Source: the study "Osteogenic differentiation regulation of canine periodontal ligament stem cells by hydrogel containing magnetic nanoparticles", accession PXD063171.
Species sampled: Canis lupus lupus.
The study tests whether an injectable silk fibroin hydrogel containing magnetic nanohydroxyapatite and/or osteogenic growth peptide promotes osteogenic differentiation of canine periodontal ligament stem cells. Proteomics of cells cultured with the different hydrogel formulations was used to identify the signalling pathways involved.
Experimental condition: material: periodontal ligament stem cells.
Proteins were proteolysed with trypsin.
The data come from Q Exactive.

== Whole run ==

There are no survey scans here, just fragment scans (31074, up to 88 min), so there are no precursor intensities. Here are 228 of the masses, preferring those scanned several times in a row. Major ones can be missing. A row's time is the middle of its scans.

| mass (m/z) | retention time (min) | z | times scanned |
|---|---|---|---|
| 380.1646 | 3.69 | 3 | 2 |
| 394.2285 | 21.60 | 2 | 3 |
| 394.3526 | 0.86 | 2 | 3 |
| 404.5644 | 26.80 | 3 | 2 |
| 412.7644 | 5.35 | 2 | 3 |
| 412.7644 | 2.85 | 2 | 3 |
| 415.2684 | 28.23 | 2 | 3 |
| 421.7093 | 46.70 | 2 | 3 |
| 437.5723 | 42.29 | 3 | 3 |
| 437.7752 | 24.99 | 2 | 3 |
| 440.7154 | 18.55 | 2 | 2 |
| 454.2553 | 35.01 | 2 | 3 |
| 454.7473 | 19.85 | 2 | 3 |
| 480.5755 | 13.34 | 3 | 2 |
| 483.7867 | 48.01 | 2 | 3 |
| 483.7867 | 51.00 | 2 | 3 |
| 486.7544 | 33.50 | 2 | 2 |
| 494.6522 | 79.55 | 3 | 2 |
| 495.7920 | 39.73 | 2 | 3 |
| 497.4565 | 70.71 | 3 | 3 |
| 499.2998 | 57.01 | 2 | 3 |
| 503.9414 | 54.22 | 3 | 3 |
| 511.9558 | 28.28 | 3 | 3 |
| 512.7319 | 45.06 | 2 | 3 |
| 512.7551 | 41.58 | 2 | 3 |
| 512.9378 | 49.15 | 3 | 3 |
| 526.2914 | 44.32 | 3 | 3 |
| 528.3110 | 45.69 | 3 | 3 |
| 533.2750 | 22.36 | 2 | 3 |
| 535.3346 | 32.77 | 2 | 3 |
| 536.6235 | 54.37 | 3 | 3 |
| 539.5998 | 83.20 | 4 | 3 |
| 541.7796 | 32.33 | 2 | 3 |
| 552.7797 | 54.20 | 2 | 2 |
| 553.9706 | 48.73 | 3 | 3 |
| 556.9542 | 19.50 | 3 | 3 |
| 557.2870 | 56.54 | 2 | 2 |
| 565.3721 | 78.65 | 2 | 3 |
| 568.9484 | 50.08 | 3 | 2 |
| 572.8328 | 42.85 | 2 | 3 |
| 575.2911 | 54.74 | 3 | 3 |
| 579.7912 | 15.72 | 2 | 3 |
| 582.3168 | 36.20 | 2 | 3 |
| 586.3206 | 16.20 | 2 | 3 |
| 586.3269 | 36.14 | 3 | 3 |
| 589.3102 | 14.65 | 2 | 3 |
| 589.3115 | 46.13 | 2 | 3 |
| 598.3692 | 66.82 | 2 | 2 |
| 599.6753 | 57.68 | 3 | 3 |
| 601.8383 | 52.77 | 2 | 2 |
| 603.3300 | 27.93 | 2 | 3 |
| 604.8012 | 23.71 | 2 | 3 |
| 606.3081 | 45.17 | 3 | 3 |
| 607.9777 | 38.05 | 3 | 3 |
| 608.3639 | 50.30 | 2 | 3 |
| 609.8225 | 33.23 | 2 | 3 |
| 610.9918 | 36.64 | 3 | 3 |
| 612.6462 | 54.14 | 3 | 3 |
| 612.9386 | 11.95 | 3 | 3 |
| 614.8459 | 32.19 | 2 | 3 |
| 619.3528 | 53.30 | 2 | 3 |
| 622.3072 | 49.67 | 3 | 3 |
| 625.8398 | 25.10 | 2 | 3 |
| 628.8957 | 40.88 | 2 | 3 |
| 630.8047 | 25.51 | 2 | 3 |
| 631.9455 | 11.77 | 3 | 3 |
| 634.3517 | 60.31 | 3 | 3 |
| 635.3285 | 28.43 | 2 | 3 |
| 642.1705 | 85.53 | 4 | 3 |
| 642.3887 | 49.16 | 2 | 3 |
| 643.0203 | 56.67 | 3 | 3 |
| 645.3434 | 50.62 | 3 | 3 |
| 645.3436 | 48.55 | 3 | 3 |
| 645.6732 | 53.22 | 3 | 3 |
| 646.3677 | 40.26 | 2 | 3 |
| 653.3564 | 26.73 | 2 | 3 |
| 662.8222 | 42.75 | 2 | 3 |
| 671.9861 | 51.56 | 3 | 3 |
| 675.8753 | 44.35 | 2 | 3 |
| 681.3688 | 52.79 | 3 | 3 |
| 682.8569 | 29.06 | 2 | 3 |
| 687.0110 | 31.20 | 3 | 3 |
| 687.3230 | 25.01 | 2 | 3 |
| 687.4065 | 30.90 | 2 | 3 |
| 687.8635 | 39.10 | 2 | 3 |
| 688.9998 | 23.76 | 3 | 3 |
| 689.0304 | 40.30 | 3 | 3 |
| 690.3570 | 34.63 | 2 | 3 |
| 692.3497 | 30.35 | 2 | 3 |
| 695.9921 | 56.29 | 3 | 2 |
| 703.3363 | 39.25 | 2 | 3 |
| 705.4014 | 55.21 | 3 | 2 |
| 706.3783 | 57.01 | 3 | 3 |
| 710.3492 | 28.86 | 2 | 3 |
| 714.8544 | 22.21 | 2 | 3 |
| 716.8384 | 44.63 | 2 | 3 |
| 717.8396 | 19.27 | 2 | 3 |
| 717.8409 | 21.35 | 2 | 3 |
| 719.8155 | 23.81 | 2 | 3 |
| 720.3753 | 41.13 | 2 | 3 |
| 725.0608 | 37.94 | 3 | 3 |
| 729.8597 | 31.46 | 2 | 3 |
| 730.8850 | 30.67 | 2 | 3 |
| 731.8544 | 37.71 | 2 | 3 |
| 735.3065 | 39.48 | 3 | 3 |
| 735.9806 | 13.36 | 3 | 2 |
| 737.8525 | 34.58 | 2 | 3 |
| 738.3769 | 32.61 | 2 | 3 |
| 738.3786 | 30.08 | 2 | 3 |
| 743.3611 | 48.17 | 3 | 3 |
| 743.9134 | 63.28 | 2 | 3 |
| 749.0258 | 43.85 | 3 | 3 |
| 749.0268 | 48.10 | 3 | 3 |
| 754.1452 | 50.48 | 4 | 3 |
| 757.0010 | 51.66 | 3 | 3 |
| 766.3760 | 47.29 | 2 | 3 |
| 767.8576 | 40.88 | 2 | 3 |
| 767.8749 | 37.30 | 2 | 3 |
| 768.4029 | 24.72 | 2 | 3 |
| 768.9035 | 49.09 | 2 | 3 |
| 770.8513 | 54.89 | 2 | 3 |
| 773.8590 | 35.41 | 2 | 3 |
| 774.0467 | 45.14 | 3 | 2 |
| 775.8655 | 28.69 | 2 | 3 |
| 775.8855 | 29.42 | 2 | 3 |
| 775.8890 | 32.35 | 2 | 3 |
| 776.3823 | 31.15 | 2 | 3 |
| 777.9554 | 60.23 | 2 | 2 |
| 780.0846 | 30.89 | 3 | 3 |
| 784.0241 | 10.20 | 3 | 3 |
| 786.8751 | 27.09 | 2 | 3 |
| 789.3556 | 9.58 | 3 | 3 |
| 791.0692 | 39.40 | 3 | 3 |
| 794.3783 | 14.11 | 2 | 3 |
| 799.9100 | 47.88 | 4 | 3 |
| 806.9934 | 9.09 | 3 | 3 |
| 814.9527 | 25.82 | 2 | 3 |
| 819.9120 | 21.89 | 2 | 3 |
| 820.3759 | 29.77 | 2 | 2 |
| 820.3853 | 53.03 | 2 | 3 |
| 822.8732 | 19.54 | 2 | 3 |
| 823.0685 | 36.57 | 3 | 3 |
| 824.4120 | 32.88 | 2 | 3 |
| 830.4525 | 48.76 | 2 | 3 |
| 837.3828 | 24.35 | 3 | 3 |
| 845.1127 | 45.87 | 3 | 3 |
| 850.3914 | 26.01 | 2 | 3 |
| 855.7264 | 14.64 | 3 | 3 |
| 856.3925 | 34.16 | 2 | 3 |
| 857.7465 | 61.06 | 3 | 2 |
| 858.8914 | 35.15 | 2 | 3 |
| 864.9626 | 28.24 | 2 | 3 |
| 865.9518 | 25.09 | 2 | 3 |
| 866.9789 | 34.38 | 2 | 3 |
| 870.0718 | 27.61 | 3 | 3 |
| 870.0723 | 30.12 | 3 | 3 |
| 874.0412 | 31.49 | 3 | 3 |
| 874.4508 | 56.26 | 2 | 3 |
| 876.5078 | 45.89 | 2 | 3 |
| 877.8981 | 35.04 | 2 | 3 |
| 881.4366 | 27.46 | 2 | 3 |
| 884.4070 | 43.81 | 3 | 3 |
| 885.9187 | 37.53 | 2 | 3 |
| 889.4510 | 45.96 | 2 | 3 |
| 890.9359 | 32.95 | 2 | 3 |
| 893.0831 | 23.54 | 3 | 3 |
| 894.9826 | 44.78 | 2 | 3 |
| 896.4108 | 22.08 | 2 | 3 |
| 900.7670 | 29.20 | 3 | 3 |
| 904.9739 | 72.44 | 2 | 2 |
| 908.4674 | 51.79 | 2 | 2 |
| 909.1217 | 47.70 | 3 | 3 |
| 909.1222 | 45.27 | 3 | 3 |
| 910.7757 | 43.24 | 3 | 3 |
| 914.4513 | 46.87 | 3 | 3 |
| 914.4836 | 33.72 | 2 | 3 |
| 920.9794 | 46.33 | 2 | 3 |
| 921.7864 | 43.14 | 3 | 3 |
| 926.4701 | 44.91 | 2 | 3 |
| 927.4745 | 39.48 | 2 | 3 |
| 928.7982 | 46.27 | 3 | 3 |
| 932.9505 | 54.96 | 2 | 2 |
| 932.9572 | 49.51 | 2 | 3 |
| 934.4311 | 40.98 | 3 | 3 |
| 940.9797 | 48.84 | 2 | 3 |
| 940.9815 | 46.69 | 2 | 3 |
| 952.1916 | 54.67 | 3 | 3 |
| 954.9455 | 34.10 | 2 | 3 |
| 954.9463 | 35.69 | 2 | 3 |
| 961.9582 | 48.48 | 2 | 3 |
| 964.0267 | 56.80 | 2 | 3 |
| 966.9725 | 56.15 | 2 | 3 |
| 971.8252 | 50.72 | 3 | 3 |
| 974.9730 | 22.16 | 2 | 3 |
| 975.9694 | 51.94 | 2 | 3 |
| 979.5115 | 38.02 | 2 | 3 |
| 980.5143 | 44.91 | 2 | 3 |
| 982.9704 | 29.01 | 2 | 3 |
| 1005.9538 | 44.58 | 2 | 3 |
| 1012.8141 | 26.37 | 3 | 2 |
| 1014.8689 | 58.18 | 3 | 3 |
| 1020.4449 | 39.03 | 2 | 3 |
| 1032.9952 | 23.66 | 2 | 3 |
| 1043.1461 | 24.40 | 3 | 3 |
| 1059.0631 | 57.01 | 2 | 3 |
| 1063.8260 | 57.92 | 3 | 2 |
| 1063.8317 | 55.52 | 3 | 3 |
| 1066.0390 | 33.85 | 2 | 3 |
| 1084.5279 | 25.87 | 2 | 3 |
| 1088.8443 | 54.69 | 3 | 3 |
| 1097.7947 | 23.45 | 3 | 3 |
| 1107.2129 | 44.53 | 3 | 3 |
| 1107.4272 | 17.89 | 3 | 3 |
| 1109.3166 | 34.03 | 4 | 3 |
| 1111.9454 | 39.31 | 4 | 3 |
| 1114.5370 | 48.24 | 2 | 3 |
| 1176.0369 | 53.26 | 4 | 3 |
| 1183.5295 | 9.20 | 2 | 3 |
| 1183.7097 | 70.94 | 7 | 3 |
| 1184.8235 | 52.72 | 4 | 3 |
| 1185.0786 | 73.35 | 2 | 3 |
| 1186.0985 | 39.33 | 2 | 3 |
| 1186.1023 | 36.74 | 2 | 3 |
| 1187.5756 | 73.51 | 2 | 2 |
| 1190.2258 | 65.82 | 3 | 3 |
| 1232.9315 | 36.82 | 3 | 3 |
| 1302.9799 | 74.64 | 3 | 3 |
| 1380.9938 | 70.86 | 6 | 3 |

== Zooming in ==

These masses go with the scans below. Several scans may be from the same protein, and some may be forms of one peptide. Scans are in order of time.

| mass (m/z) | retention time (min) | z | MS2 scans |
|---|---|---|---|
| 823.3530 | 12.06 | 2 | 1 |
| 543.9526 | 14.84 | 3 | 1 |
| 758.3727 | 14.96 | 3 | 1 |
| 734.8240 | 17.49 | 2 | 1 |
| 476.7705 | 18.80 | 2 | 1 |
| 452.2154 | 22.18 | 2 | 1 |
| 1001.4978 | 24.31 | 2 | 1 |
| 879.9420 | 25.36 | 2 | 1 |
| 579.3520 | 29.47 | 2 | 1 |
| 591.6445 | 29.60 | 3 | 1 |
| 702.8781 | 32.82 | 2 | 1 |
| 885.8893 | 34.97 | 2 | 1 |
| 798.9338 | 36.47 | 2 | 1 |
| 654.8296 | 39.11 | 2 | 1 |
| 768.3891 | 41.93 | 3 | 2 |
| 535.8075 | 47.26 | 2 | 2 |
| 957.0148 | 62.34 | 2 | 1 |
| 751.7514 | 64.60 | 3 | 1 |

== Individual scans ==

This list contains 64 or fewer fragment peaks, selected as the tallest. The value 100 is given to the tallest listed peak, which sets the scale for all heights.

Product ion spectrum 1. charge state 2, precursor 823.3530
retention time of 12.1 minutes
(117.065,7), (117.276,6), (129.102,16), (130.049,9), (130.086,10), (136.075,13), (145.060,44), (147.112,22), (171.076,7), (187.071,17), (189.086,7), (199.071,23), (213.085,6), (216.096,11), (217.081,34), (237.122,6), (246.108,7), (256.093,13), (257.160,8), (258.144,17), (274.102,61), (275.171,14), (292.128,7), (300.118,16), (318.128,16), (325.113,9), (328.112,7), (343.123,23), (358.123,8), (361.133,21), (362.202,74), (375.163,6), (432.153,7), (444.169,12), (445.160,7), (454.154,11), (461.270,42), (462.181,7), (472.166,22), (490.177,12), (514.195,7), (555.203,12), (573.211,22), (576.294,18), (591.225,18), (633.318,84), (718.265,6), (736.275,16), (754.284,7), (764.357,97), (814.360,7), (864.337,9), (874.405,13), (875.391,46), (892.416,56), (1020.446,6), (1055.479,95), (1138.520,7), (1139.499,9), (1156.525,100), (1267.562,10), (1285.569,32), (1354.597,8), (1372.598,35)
Candidates:
1) SGESETYQMGDVSQK - almost certain
From: Single-stranded DNA-binding protein (SSBP1, A0A8C0PG91)
Ion assignments: 117.07 = a2, 129.10 = y1-H2O, 130.09 = y1-NH3, 136.08 = Y immonium, 145.06 = b2, 147.11 = y1, 187.07 = int(GE), 189.09 = int(ES-CO), 199.07 = int(ES-H2O), 216.10 = int(SQ), 217.08 = int(ES), 246.11 = a3, 256.09 = b3-H2O, 257.16 = y2-H2O, 258.14 = y2-NH3, 274.10 = b3, 275.17 = y2, 292.13 = int(YQ), 300.12 = int(SET-H2O), 318.13 = int(SET), 343.12 = b4-H2O, 361.13 = b4, 362.20 = y3, 432.15 = int(QMGD), 461.27 = y4, 462.18 = a5, 472.17 = b5-H2O, 490.18 = b5, 573.21 = b6-H2O, 576.29 = y5, 591.23 = b6, 633.32 = y6, 736.28 = b7-H2O, 754.28 = b7, 764.36 = y7, 864.34 = b8-H2O, 874.41 = y8-H2O, 875.39 = y8-NH3, 892.42 = y8, 1055.48 = y9, 1138.52 = y10-H2O, 1139.50 = y10-NH3, 1156.53 = y10, 1267.56 = y11-H2O, 1285.57 = y11, 1354.60 = y12-H2O, 1372.60 = y12

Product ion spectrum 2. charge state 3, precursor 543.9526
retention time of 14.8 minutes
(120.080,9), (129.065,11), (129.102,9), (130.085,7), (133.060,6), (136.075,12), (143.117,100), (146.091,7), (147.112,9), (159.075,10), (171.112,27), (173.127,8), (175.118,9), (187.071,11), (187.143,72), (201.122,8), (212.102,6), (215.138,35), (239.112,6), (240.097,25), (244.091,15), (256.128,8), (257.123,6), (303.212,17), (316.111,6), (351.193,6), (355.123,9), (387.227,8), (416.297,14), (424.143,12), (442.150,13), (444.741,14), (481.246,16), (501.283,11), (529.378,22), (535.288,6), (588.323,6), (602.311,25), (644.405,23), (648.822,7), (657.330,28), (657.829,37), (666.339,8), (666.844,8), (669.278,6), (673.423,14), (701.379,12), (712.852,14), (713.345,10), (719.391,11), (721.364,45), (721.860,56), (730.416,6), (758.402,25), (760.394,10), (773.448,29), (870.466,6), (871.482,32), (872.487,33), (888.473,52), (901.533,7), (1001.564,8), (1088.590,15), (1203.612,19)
Candidates:
1) AVQQDSLDEDLIRK - almost certain
From: Ubiquitin-like modifier-activating enzyme 1 (UBA1, A0A8I3Q2T9)
Ion assignments: 129.10 = y1-H2O, 130.09 = y1-NH3, 143.12 = a2, 147.11 = y1, 171.11 = b2, 173.13 = int(SL-CO), 201.12 = int(SL), 244.09 = int(QD), 257.12 = int(QQ), 303.21 = y2, 387.23 = y6²⁺, 416.30 = y3, 444.74 = y7²⁺, 501.28 = y8²⁺, 529.38 = y4, 602.31 = y10²⁺, 644.41 = y5, 657.33 = y11-H2O²⁺, 657.83 = y11-NH3²⁺, 666.34 = y11²⁺, 666.84 = y11²⁺ 13C, 721.36 = y12-H2O²⁺, 721.86 = y12-NH3²⁺, 773.45 = y6, 870.47 = y7-H2O, 888.47 = y7, 1001.56 = y8, 1088.59 = y9, 1203.61 = y10

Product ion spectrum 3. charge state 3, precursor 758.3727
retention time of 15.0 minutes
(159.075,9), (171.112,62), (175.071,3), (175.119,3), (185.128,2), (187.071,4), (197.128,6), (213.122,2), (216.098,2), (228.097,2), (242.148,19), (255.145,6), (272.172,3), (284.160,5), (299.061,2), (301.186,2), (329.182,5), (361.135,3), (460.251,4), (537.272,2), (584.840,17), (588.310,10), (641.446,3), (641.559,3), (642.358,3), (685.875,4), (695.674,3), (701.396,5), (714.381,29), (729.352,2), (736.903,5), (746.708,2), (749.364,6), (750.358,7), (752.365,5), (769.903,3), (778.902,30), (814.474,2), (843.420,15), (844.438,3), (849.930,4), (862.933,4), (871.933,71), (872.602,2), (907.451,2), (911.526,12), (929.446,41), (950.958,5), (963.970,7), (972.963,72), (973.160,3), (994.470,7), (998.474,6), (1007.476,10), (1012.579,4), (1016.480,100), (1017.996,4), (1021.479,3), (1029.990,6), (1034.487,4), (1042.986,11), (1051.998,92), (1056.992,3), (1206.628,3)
Candidates:
1) GLASSDGEEGSDRTPLLQSTPR - almost certain
From: Major facilitator superfamily (MFS) profile domain-containing protein (A0A8C0NIX1)
Ion assignments: 159.08 = int(AS), 171.11 = b2, 175.07 = int(SS), 175.12 = y1, 185.13 = int(LA), 187.07 = int(GE), 216.10 = int(QS), 242.15 = b3, 255.15 = y2-NH3, 272.17 = y2, 301.19 = a4, 329.18 = b4, 361.14 = int(ASSD), 460.25 = y4, 584.84 = y10²⁺, 588.31 = y5, 642.36 = y11²⁺, 685.88 = y12²⁺, 701.40 = y6, 714.38 = y13²⁺, 752.37 = p-H2O³⁺, 769.90 = y14-H2O²⁺, 778.90 = y14²⁺, 814.47 = y7, 843.42 = y15²⁺, 862.93 = y16-H2O²⁺, 871.93 = y16²⁺, 911.53 = y8, 929.45 = y17²⁺, 950.96 = b19²⁺, 963.97 = y18-H2O²⁺, 972.96 = y18²⁺, 1007.48 = y19-H2O²⁺, 1012.58 = y9, 1016.48 = y19²⁺, 1042.99 = y20-H2O²⁺, 1052.00 = y20²⁺

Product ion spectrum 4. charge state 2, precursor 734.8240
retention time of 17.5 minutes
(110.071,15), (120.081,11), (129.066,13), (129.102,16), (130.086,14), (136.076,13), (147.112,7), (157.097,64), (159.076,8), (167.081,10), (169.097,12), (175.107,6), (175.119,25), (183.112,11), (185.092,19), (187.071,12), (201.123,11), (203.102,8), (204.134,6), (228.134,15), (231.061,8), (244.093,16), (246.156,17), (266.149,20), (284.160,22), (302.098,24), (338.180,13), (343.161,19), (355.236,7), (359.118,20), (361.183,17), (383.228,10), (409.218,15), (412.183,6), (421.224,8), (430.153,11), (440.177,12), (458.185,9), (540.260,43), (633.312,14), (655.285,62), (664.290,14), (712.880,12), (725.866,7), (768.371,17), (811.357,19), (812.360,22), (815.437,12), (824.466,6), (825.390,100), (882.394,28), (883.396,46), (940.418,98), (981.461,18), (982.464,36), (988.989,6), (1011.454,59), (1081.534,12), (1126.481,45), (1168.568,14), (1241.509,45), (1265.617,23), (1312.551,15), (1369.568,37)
Candidates:
1) VGADDADGIDMAYR - almost certain
From: Alanine--tRNA ligase (AARS1, A0A8C0SMA2)
Ion assignments: 129.07 = int(GA), 129.10 = a2, 136.08 = Y immonium, 157.10 = b2, 159.08 = int(AD-CO), 175.12 = y1, 187.07 = int(AD), 228.13 = b3, 231.06 = int(DD), 244.09 = int(GAD), 302.10 = int(ADD), 338.18 = y2, 343.16 = b4, 359.12 = int(GADD), 409.22 = y3, 440.18 = b5-H2O, 458.19 = b5, 540.26 = y4, 655.29 = y5, 768.37 = y6, 825.39 = y7, 940.42 = y8, 1011.45 = y9, 1126.48 = y10, 1241.51 = y11, 1312.55 = y12, 1369.57 = y13
Another precursor seems to contribute: TTPSVVAFTSDGER (2+), giving 203.10 = b2, 361.18 = y3, 664.29 = y6, 811.36 = y7, 882.39 = y8, 981.46 = y9

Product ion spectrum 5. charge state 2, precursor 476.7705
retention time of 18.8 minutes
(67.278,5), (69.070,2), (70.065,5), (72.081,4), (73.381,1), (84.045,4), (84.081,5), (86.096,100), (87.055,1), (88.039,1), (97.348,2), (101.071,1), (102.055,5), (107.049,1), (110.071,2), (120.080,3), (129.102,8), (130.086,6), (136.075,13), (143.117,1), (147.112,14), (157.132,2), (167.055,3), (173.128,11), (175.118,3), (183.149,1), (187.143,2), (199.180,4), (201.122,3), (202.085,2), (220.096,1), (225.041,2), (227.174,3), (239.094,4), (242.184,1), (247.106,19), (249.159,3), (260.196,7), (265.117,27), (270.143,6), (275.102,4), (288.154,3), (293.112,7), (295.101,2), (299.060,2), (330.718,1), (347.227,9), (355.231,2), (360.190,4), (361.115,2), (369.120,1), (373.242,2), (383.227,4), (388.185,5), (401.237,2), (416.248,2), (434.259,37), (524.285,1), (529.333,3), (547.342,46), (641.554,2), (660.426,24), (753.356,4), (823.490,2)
Candidates:
1) EYILSSLK - almost certain
From: Major facilitator superfamily (MFS) profile domain-containing protein (A0A8C0NIX1)
Ion assignments: 84.05 = E-H2O immonium, 84.08 = K-NH3 immonium, 86.10 = L/I immonium, 102.06 = a1, 129.10 = y1-H2O, 130.09 = y1-NH3, 136.08 = Y immonium, 147.11 = y1, 173.13 = int(LS-CO), 199.18 = int(IL-CO), 201.12 = int(LS), 227.17 = int(IL), 242.18 = y2-H2O, 260.20 = y2, 265.12 = a2, 270.14 = int(LSS-H2O), 275.10 = b2-H2O, 288.15 = int(LSS), 293.11 = b2, 330.72 = y6²⁺, 347.23 = y3, 388.19 = b3-H2O, 401.24 = int(ILSS), 416.25 = y4-H2O, 434.26 = y4, 529.33 = y5-H2O, 547.34 = y5, 660.43 = y6, 823.49 = y7

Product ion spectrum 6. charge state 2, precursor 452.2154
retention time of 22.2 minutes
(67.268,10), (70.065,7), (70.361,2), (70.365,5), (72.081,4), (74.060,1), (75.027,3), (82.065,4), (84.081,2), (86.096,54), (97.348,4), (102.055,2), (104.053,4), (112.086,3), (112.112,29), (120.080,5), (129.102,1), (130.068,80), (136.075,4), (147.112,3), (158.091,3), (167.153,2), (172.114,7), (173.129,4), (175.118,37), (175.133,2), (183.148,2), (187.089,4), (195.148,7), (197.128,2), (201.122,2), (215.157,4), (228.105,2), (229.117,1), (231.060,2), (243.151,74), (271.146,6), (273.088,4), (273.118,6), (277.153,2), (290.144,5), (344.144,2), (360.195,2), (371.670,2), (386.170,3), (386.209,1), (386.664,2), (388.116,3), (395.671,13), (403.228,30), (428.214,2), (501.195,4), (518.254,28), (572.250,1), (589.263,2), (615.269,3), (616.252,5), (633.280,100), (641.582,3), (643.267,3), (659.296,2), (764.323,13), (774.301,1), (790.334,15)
Candidates:
1) (+26)-IMDDLDR - more likely than not
From: Alanine--tRNA ligase (AARS1, A0A8C0SMA2), if the peptide is right
Ion assignments: 86.10 = L/I immonium, 104.05 = M immonium, 112.09 = R-NH3 immonium, 112.11 = a1, 158.09 = y1-NH3, 175.12 = y1, 201.12 = int(DL-CO), 229.12 = int(DL), 231.06 = int(DD), 243.15 = a2, 271.15 = b2, 273.12 = y2-NH3, 290.14 = y2, 344.14 = int(DDL), 386.17 = b3, 403.23 = y3, 501.20 = b4, 518.25 = y4, 615.27 = y5-H2O, 616.25 = y5-NH3, 633.28 = y5, 764.32 = y6

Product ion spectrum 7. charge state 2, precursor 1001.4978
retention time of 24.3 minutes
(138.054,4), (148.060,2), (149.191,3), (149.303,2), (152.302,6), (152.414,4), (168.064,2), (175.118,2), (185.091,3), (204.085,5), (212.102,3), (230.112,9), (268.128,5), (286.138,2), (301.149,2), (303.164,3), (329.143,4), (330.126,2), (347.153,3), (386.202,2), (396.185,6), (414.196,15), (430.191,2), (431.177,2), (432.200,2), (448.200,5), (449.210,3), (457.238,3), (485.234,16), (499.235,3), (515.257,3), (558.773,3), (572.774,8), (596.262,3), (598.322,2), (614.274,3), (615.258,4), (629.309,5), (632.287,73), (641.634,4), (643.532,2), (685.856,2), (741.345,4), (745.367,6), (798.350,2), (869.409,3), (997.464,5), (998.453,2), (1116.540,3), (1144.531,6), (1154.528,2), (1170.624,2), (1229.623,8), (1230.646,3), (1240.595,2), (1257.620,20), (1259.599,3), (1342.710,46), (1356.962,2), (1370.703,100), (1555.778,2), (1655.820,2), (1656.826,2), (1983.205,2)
Candidates:
1) AEGTRPEGAQFLIPSTQAE - almost certain
From: ATPase family AAA domain containing 3A (ATAD3A, A0A8C0RXE8)
Ion assignments: 148.06 = y1, 185.09 = int(PS), 230.11 = a3, 268.13 = int(PST-H2O), 286.14 = int(PST), 301.15 = int(TQA), 329.14 = y3-H2O, 330.13 = y3-NH3, 347.15 = y3, 414.20 = int(PSTQ), 430.19 = y4-H2O, 431.18 = y4-NH3, 448.20 = y4, 485.23 = int(PSTQA), 499.24 = b10²⁺, 515.26 = b5, 572.77 = b11²⁺, 614.27 = y6-H2O, 615.26 = y6-NH3, 629.31 = b12²⁺, 632.29 = y6, 685.86 = b13²⁺, 741.35 = b7, 745.37 = y7, 869.41 = b9, 997.46 = b10, 1116.54 = y10-NH3, 1144.53 = b11, 1229.62 = a12, 1240.60 = b12-NH3, 1257.62 = b12, 1342.71 = a13, 1370.70 = b13, 1655.82 = b16, 1656.83 = b16 13C

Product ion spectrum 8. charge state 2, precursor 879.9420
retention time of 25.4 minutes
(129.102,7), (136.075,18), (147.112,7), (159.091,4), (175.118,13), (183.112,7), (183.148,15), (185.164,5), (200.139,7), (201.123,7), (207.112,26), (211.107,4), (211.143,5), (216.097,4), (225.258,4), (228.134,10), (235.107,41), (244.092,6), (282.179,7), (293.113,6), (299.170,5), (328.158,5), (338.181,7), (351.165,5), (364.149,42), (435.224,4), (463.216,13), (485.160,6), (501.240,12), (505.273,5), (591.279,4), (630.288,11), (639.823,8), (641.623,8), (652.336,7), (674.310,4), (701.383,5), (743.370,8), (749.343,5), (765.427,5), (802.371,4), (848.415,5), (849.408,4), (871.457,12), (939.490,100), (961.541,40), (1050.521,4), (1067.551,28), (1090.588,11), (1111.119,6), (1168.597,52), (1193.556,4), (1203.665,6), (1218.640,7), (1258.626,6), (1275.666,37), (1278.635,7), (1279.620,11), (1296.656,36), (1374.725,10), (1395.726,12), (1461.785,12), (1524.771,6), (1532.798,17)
Candidates:
1) AYEVQTQPVLEYYR - almost certain
From: GTP:AMP phosphotransferase AK3, mitochondrial (LOC119881600, A0A8C0NCL5)
Ion assignments: 136.08 = Y immonium, 175.12 = y1, 207.11 = a2, 235.11 = b2, 293.11 = int(YE), 338.18 = y2, 364.15 = b3, 435.22 = a4, 463.22 = b4, 501.24 = y3, 591.28 = b5, 630.29 = y4, 639.82 = y10-H2O²⁺, 674.31 = b6-H2O, 743.37 = y5, 802.37 = b7-H2O, 939.49 = y7, 1050.52 = y8-NH3, 1067.55 = y8, 1168.60 = y9, 1258.63 = b11, 1278.64 = y10-H2O, 1279.62 = y10-NH3, 1296.66 = y10, 1395.73 = y11, 1524.77 = y12
Another precursor seems to contribute: QVASVGQEPVLFSGSVR (2+), giving 228.13 = b2, 299.17 = b3, 505.27 = y5, 652.34 = y6, 765.43 = y7, 961.54 = y9, 1090.59 = y10, 1218.64 = y11, 1275.67 = y12, 1374.73 = y13, 1532.80 = y15

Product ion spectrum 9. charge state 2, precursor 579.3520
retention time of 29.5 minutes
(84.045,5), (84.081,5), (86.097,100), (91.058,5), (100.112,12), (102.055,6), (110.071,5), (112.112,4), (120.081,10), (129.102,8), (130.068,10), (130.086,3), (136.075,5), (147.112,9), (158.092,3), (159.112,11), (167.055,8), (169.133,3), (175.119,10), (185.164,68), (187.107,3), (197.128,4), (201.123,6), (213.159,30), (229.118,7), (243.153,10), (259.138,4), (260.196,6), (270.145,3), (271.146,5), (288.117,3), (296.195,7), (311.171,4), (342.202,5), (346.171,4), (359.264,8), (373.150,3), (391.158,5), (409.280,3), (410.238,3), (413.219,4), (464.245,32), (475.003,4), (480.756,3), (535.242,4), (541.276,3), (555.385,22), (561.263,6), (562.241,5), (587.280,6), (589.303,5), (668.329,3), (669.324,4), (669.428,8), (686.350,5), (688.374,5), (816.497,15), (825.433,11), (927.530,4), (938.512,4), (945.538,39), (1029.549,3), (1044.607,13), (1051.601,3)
Candidates:
1) IVEFNPVVLK - almost certain
From: Glycosyltransferase 8 domain-containing protein 2 (GLT8D2, A0A8C0TIJ7)
Ion assignments: 84.05 = E-H2O immonium, 84.08 = K-NH3 immonium, 86.10 = L/I immonium, 102.06 = E immonium, 120.08 = F immonium, 129.10 = y1-H2O, 130.09 = y1-NH3, 147.11 = y1, 169.13 = int(PV-CO), 185.16 = a2, 197.13 = int(PV), 201.12 = int(VE-CO), 213.16 = b2, 229.12 = int(VE), 260.20 = y2, 296.20 = int(PVV), 311.17 = int(NPV), 342.20 = b3, 359.26 = y3, 373.15 = int(EFN-H2O), 391.16 = int(EFN), 409.28 = int(PVVL), 410.24 = int(NPVV), 555.39 = y5, 669.43 = y6, 816.50 = y7, 927.53 = y8-H2O, 945.54 = y8, 1044.61 = y9

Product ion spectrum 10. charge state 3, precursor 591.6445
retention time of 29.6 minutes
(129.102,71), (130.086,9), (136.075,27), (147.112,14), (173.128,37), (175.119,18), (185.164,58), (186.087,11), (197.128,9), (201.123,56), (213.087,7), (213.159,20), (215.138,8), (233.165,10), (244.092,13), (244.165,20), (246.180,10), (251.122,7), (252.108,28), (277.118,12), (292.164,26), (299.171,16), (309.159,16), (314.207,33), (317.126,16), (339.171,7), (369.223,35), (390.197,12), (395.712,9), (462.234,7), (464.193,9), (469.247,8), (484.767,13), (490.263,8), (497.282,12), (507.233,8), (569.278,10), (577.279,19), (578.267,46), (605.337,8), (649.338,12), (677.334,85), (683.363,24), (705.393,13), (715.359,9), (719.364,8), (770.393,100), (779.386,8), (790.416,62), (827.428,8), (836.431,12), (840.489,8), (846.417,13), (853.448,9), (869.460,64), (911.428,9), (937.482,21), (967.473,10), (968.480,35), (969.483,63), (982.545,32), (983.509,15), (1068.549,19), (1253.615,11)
Candidates:
1) HNPTGAVLFMGQIYKP - almost certain
From: Glia-derived nexin (A0A8C0SCS9)
Ion assignments: 136.08 = Y immonium, 244.17 = y2, 252.11 = b2, 299.17 = int(GQI), 317.13 = int(MGQ), 339.17 = b7²⁺, 390.20 = y3-NH3, 395.71 = b8²⁺, 462.23 = int(GQIY), 464.19 = int(FMGQ), 469.25 = b9²⁺, 507.23 = b5, 578.27 = b6, 649.34 = a7, 677.33 = b7, 705.39 = y6, 790.42 = b8, 836.43 = y7, 937.48 = b9, 983.51 = y8, 1253.62 = b12

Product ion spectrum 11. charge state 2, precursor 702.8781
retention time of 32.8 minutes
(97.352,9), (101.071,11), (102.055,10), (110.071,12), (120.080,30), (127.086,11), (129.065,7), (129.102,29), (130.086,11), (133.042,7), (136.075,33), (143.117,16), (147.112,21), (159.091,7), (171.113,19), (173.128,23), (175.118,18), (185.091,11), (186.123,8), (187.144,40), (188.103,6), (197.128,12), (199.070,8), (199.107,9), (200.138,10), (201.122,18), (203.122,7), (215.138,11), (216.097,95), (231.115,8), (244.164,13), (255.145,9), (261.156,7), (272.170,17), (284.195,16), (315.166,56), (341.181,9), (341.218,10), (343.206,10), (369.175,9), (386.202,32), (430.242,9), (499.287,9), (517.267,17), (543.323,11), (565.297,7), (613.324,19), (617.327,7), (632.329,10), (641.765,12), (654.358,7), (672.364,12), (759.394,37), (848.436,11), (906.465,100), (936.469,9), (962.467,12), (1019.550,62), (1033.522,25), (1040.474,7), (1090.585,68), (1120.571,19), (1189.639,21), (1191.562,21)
Candidates:
1) TNVAIFSELSAPR - almost certain
From: G protein-coupled receptor class C group 5 member A (GPRC5A, A0A8C0RLU4)
Ion assignments: 102.06 = E immonium, 120.08 = F immonium, 143.12 = int(VA-CO), 171.11 = int(VA), 173.13 = int(LS-CO), 175.12 = y1, 188.10 = a2, 199.07 = b2-NH3, 201.12 = int(LS), 216.10 = b2, 255.15 = y2-NH3, 261.16 = int(IF), 272.17 = y2, 284.20 = int(VAI), 315.17 = b3, 343.21 = y3, 369.18 = b4-NH3, 386.20 = b4, 430.24 = y4, 499.29 = b5, 543.32 = y5, 654.36 = y6-H2O, 672.36 = y6, 759.39 = y7, 906.47 = y8, 1019.55 = y9, 1090.59 = y10, 1189.64 = y11

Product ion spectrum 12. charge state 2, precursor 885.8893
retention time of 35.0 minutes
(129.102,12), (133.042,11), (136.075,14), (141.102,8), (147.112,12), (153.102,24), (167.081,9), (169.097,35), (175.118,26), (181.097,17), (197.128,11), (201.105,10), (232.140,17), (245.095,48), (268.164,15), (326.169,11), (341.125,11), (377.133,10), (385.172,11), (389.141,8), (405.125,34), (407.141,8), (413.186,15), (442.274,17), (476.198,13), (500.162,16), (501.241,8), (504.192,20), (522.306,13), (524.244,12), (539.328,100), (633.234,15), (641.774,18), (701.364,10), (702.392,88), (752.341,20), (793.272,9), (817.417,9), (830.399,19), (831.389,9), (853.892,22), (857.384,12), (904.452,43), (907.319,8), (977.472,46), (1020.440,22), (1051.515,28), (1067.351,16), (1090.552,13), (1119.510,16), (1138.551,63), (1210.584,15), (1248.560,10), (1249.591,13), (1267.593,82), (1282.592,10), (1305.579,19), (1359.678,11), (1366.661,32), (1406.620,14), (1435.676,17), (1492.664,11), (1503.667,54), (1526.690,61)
Candidates:
1) PM(ox)C(cam)VESFSDYPPLGR - highly likely
From: Elongation factor 1-alpha (A0A8C0SL89)
Ion assignments: 133.04 = C(cam) immonium, 136.08 = Y immonium, 175.12 = y1, 181.10 = b2-CH4SO, 232.14 = y2, 245.10 = b2, 268.16 = int(PLG), 341.13 = b3-CH4SO, 377.13 = a3, 405.13 = b3, 407.14 = int(M(ox)C(cam)V), 442.27 = y4, 476.20 = a4, 504.19 = b4, 522.31 = y5-NH3, 539.33 = y5, 633.23 = b5, 702.39 = y6, 817.42 = y7, 853.89 = p-CH4SO²⁺, 904.45 = y8, 1051.52 = y9, 1138.55 = y10, 1249.59 = y11-H2O, 1267.59 = y11, 1366.66 = y12, 1526.69 = y13

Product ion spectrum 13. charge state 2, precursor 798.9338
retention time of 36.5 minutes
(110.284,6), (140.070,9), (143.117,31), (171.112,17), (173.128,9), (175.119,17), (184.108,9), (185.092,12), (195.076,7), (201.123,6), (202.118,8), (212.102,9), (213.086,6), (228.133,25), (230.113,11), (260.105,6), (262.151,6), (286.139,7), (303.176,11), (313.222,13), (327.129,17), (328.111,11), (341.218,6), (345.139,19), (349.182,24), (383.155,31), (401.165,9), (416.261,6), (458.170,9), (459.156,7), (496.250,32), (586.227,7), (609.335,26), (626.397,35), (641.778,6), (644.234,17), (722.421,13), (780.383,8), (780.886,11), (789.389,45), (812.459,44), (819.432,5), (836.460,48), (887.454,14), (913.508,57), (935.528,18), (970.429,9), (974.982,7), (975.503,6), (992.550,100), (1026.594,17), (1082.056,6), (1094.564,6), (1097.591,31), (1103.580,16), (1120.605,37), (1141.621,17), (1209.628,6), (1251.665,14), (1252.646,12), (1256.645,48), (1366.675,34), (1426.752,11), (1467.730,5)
Candidates:
1) AVGIDDLTGEPLIQR - almost certain
From: GTP:AMP phosphotransferase AK3, mitochondrial (LOC119881600, A0A8C0NCL5)
Ion assignments: 143.12 = a2, 171.11 = b2, 175.12 = y1, 228.13 = b3, 286.14 = int(GID), 303.18 = y2, 313.22 = a4, 341.22 = b4, 401.17 = int(GIDD), 416.26 = y3, 626.40 = y5, 812.46 = y7, 913.51 = y8, 1026.59 = y9, 1141.62 = y10, 1256.65 = y11, 1426.75 = y13

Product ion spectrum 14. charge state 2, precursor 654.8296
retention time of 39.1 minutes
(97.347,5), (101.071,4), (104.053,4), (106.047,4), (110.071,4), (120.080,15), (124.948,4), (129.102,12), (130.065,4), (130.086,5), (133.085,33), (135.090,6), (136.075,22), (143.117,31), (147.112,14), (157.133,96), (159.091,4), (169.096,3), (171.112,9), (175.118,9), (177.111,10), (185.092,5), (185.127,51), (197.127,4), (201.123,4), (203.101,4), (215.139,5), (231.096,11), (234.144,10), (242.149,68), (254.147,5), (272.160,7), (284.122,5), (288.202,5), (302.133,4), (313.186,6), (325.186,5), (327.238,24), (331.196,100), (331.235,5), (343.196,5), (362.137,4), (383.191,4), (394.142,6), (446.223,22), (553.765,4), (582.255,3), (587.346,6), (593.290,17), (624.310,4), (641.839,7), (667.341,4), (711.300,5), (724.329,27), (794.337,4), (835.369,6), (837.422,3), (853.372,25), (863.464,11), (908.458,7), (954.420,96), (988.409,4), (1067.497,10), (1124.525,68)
Candidates:
1) ALGITEMFDPSK - almost certain
From: Glia-derived nexin (A0A8C0SCS9)
Ion assignments: 104.05 = M immonium, 120.08 = F immonium, 129.10 = y1-H2O, 130.09 = y1-NH3, 143.12 = int(LG-CO), 147.11 = y1, 157.13 = a2, 171.11 = int(LG), 185.09 = int(PS), 185.13 = b2, 197.13 = int(IT-H2O), 203.10 = int(TE-CO), 215.14 = int(IT), 231.10 = int(TE), 234.14 = y2, 242.15 = b3, 254.15 = int(GIT-H2O), 272.16 = int(GIT), 313.19 = y3-H2O, 331.20 = y3, 362.14 = int(TEM), 394.14 = int(MFD), 446.22 = y4, 553.77 = y10-H2O²⁺, 593.29 = y5, 724.33 = y6, 835.37 = y7-H2O, 853.37 = y7, 954.42 = y8, 1067.50 = y9, 1124.53 = y10

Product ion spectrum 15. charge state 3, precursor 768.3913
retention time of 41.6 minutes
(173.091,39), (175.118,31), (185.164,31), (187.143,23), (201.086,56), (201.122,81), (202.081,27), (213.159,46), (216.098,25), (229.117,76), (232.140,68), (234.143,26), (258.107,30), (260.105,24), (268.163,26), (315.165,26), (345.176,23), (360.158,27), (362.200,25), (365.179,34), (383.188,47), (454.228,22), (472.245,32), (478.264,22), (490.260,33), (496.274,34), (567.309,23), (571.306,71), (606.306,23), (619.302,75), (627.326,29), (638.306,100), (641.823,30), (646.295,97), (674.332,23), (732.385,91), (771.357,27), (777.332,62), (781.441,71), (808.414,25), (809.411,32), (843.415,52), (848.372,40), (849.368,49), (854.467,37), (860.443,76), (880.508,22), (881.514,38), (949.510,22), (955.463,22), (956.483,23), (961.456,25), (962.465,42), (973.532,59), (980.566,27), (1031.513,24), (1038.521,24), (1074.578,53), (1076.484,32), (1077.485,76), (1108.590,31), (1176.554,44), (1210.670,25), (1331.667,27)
Candidates:
1) EALSLAQMQEQTLQLEQQSK - almost certain
From: ATPase family AAA domain containing 3A (ATAD3A, A0A8C0RXE8)
Ion assignments: 173.09 = a2, 201.09 = b2, 234.14 = y2, 345.18 = y3-NH3, 362.20 = y3, 383.19 = b4-H2O, 472.25 = y4-H2O, 478.26 = y8-H2O²⁺, 490.26 = y4, 496.27 = b5-H2O, 567.31 = b6-H2O, 619.30 = y5, 732.39 = y6, 843.42 = y7-NH3, 860.44 = y7, 973.53 = y8, 1074.58 = y9, 1331.67 = y11
Another precursor seems to contribute: EVMVDLAMPMADGR (2+), giving 175.12 = y1, 229.12 = b2, 232.14 = y2, 360.16 = b3, 646.30 = y6, 777.33 = y7, 848.37 = y8, 961.46 = y9, 1076.48 = y10

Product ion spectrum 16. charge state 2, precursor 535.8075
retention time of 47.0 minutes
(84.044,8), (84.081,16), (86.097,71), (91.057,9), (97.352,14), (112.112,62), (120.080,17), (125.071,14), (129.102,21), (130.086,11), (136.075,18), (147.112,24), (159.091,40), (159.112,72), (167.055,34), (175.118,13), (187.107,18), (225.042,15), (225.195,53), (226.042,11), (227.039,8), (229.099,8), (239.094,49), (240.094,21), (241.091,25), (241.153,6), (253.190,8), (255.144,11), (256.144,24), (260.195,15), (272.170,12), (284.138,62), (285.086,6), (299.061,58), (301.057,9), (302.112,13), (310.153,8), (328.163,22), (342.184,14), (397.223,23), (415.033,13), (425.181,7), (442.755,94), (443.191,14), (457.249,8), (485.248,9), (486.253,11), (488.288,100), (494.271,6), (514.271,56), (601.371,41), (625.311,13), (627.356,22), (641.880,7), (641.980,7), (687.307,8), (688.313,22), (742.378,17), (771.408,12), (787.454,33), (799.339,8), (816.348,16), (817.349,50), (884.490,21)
Candidates:
1) SVPWIPMLK - almost certain
From: Major facilitator superfamily (MFS) profile domain-containing protein (A0A8C0NIX1)
Ion assignments: 84.08 = K-NH3 immonium, 86.10 = L/I immonium, 129.10 = y1-H2O, 130.09 = y1-NH3, 147.11 = y1, 159.09 = W immonium, 159.11 = a2, 187.11 = b2, 260.20 = y2, 342.18 = int(IPM), 397.22 = int(PWI), 442.76 = y7²⁺, 488.29 = y4, 494.27 = int(PWIP), 601.37 = y5, 625.31 = int(PWIPM), 787.45 = y6

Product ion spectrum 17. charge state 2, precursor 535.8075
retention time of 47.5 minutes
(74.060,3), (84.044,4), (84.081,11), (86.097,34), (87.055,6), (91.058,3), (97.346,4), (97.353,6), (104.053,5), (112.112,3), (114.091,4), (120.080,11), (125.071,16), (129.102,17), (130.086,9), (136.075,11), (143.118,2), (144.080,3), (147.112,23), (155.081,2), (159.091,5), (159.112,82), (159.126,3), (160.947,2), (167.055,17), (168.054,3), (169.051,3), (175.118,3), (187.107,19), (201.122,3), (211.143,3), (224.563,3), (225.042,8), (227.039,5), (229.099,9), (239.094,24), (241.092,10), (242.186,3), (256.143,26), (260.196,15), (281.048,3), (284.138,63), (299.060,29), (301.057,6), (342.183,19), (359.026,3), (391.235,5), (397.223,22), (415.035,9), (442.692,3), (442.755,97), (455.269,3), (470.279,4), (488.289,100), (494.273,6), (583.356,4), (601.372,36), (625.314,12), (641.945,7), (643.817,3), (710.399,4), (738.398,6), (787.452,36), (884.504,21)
The same precursor as scan 16. Shared peaks include that scan's b2, y1, y2, y4, y5, y6 and y7²⁺.
Candidates:
1) SVPWIPMLK - almost certain
From: Major facilitator superfamily (MFS) profile domain-containing protein (A0A8C0NIX1)
Ion assignments: 84.08 = K-NH3 immonium, 86.10 = L/I immonium, 104.05 = M immonium, 129.10 = y1-H2O, 130.09 = y1-NH3, 147.11 = y1, 159.09 = W immonium, 159.11 = a2, 187.11 = b2, 211.14 = int(IP), 229.10 = int(PM), 242.19 = y2-H2O, 256.14 = int(PW-CO), 260.20 = y2, 284.14 = int(PW), 342.18 = int(IPM), 391.24 = y3, 397.22 = int(PWI), 442.76 = y7²⁺, 455.27 = int(IPML), 470.28 = y4-H2O, 488.29 = y4, 494.27 = int(PWIP), 601.37 = y5, 625.31 = int(PWIPM), 738.40 = int(PWIPML), 787.45 = y6, 884.50 = y7

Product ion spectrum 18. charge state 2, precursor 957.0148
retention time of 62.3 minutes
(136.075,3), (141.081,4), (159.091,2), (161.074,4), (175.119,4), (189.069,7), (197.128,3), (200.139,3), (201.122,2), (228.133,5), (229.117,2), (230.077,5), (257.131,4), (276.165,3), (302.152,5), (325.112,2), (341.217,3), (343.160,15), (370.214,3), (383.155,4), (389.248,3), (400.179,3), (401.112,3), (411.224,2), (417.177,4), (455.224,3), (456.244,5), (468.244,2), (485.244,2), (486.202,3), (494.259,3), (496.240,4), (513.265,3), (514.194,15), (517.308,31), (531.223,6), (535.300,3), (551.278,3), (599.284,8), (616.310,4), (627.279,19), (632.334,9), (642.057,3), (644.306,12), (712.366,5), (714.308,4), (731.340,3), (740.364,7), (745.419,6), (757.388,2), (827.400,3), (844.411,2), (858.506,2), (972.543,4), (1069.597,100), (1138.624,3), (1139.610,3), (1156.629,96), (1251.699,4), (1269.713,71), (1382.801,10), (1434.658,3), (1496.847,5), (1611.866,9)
Candidates:
1) GMIDNLLSPNLIDGALTR - almost certain
From: Glia-derived nexin (A0A8C0SCS9)
Ion assignments: 161.07 = a2, 175.12 = y1, 189.07 = b2, 200.14 = int(NL-CO), 201.12 = int(LS), 228.13 = int(NL), 229.12 = int(ID), 230.08 = int(DN), 276.17 = y2, 302.15 = b3, 341.22 = int(NLL), 343.16 = int(IDN), 389.25 = y3, 417.18 = b4, 456.24 = int(IDNL), 514.19 = b5-NH3, 517.31 = y5, 531.22 = b5, 535.30 = y10²⁺, 616.31 = a6, 627.28 = b6-NH3, 632.33 = y6, 644.31 = b6, 740.36 = b7-NH3, 745.42 = y7, 757.39 = b7, 827.40 = b8-NH3, 858.51 = y8, 972.54 = y9, 1069.60 = y10, 1138.62 = y11-H2O, 1139.61 = y11-NH3, 1156.63 = y11, 1251.70 = y12-H2O, 1269.71 = y12, 1382.80 = y13, 1496.85 = y14, 1611.87 = y15

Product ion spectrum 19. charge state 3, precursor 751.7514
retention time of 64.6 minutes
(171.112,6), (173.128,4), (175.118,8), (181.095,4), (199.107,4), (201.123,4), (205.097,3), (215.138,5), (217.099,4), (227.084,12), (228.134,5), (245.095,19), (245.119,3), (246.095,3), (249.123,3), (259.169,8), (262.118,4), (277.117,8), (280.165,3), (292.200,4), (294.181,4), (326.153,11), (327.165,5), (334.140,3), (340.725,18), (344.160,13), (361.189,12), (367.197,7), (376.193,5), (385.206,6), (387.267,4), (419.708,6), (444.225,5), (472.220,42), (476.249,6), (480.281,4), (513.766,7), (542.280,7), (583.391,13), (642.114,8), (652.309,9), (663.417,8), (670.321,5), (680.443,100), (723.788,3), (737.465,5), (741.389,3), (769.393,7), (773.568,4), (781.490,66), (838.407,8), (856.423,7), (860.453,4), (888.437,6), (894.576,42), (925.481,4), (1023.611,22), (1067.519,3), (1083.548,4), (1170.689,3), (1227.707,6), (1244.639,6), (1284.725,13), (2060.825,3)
Candidates:
1) (+26)-MSVQPTVSLGGFEITPPVVLR - highly likely
From: Nucleophosmin (NPM1, A0A8C0PRY9)
Ion assignments: 171.11 = int(LG), 173.13 = int(TV-CO), 175.12 = y1, 181.10 = int(PT-H2O), 199.11 = int(PT), 201.12 = int(TV), 205.10 = int(GF), 215.14 = int(IT), 217.10 = a2, 227.08 = b2-H2O, 228.13 = int(VQ), 245.10 = b2, 249.12 = int(FE-CO), 262.12 = int(GGF), 277.12 = int(FE), 292.20 = y5²⁺, 294.18 = int(PPV), 326.15 = b3-H2O, 327.17 = int(QPT), 334.14 = int(GFE), 340.73 = y6²⁺, 344.16 = b3, 385.21 = int(PTVS), 387.27 = y3, 444.23 = a4, 472.22 = b4, 583.39 = y5, 652.31 = b6-H2O, 663.42 = y6-NH3, 670.32 = b6, 680.44 = y6, 741.39 = a7, 769.39 = b7, 781.49 = y7, 838.41 = b8-H2O, 856.42 = b8, 894.58 = y8, 1023.61 = y9, 1083.55 = b11, 1170.69 = y10, 1227.71 = y11, 1284.73 = y12

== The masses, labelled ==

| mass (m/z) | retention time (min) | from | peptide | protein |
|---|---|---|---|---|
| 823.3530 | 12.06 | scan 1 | SGESETYQMGDVSQK | SSBP1 |
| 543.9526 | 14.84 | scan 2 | AVQQDSLDEDLIRK | UBA1 |
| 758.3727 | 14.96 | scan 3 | GLASSDGEEGSDRTPLLQSTPR | Major facilitator superfamily (MFS) profile domain-containing protein (A0A8C0NIX1) |
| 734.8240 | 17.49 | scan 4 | VGADDADGIDMAYR | AARS1 |
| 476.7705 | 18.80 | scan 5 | EYILSSLK | Major facilitator superfamily (MFS) profile domain-containing protein (A0A8C0NIX1) |
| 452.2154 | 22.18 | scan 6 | (+26)-IMDDLDR (uncertain) | AARS1, if the peptide is right |
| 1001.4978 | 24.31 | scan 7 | AEGTRPEGAQFLIPSTQAE | ATAD3A |
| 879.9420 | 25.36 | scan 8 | AYEVQTQPVLEYYR | GTP:AMP phosphotransferase AK3, mitochondrial (A0A8C0NCL5) |
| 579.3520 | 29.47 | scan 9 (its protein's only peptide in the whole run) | IVEFNPVVLK | GLT8D2 (rests on one peptide) |
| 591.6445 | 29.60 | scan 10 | HNPTGAVLFMGQIYKP | Glia-derived nexin (A0A8C0SCS9) |
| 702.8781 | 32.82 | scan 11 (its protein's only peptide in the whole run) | TNVAIFSELSAPR | GPRC5A (rests on one peptide) |
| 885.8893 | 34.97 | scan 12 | PM(ox)C(cam)VESFSDYPPLGR | Elongation factor 1-alpha (A0A8C0SL89) |
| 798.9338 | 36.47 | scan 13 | AVGIDDLTGEPLIQR | GTP:AMP phosphotransferase AK3, mitochondrial (A0A8C0NCL5) |
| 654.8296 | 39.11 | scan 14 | ALGITEMFDPSK | Glia-derived nexin (A0A8C0SCS9) |
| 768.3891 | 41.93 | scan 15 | EALSLAQMQEQTLQLEQQSK | ATAD3A |
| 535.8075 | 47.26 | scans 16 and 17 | SVPWIPMLK | Major facilitator superfamily (MFS) profile domain-containing protein (A0A8C0NIX1) |
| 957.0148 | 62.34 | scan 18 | GMIDNLLSPNLIDGALTR | Glia-derived nexin (A0A8C0SCS9) |
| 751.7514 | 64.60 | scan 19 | (+26)-MSVQPTVSLGGFEITPPVVLR | NPM1 |

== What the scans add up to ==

- Scans 3, 5, 16 and 17: 3 peptides of Major facilitator superfamily (MFS) profile domain-containing protein (A0A8C0NIX1). These scans cover residues 7-28, 235-242 and 250-258 of its 466 residues.
- Scans 7 and 15: 2 peptides of ATPase family AAA domain containing 3A (ATAD3A, A0A8C0RXE8). These scans cover residues 72-91 and 573-591 of its 591 residues.
- Scans 8 and 13: 2 peptides of GTP:AMP phosphotransferase AK3, mitochondrial (LOC119881600, A0A8C0NCL5). These scans cover residues 147-161 and 175-188 of its 227 residues.
- Scans 10, 14 and 18: 3 peptides of Glia-derived nexin (A0A8C0SCS9). These scans cover residues 187-204, 334-345 and 406-421 of its 421 residues.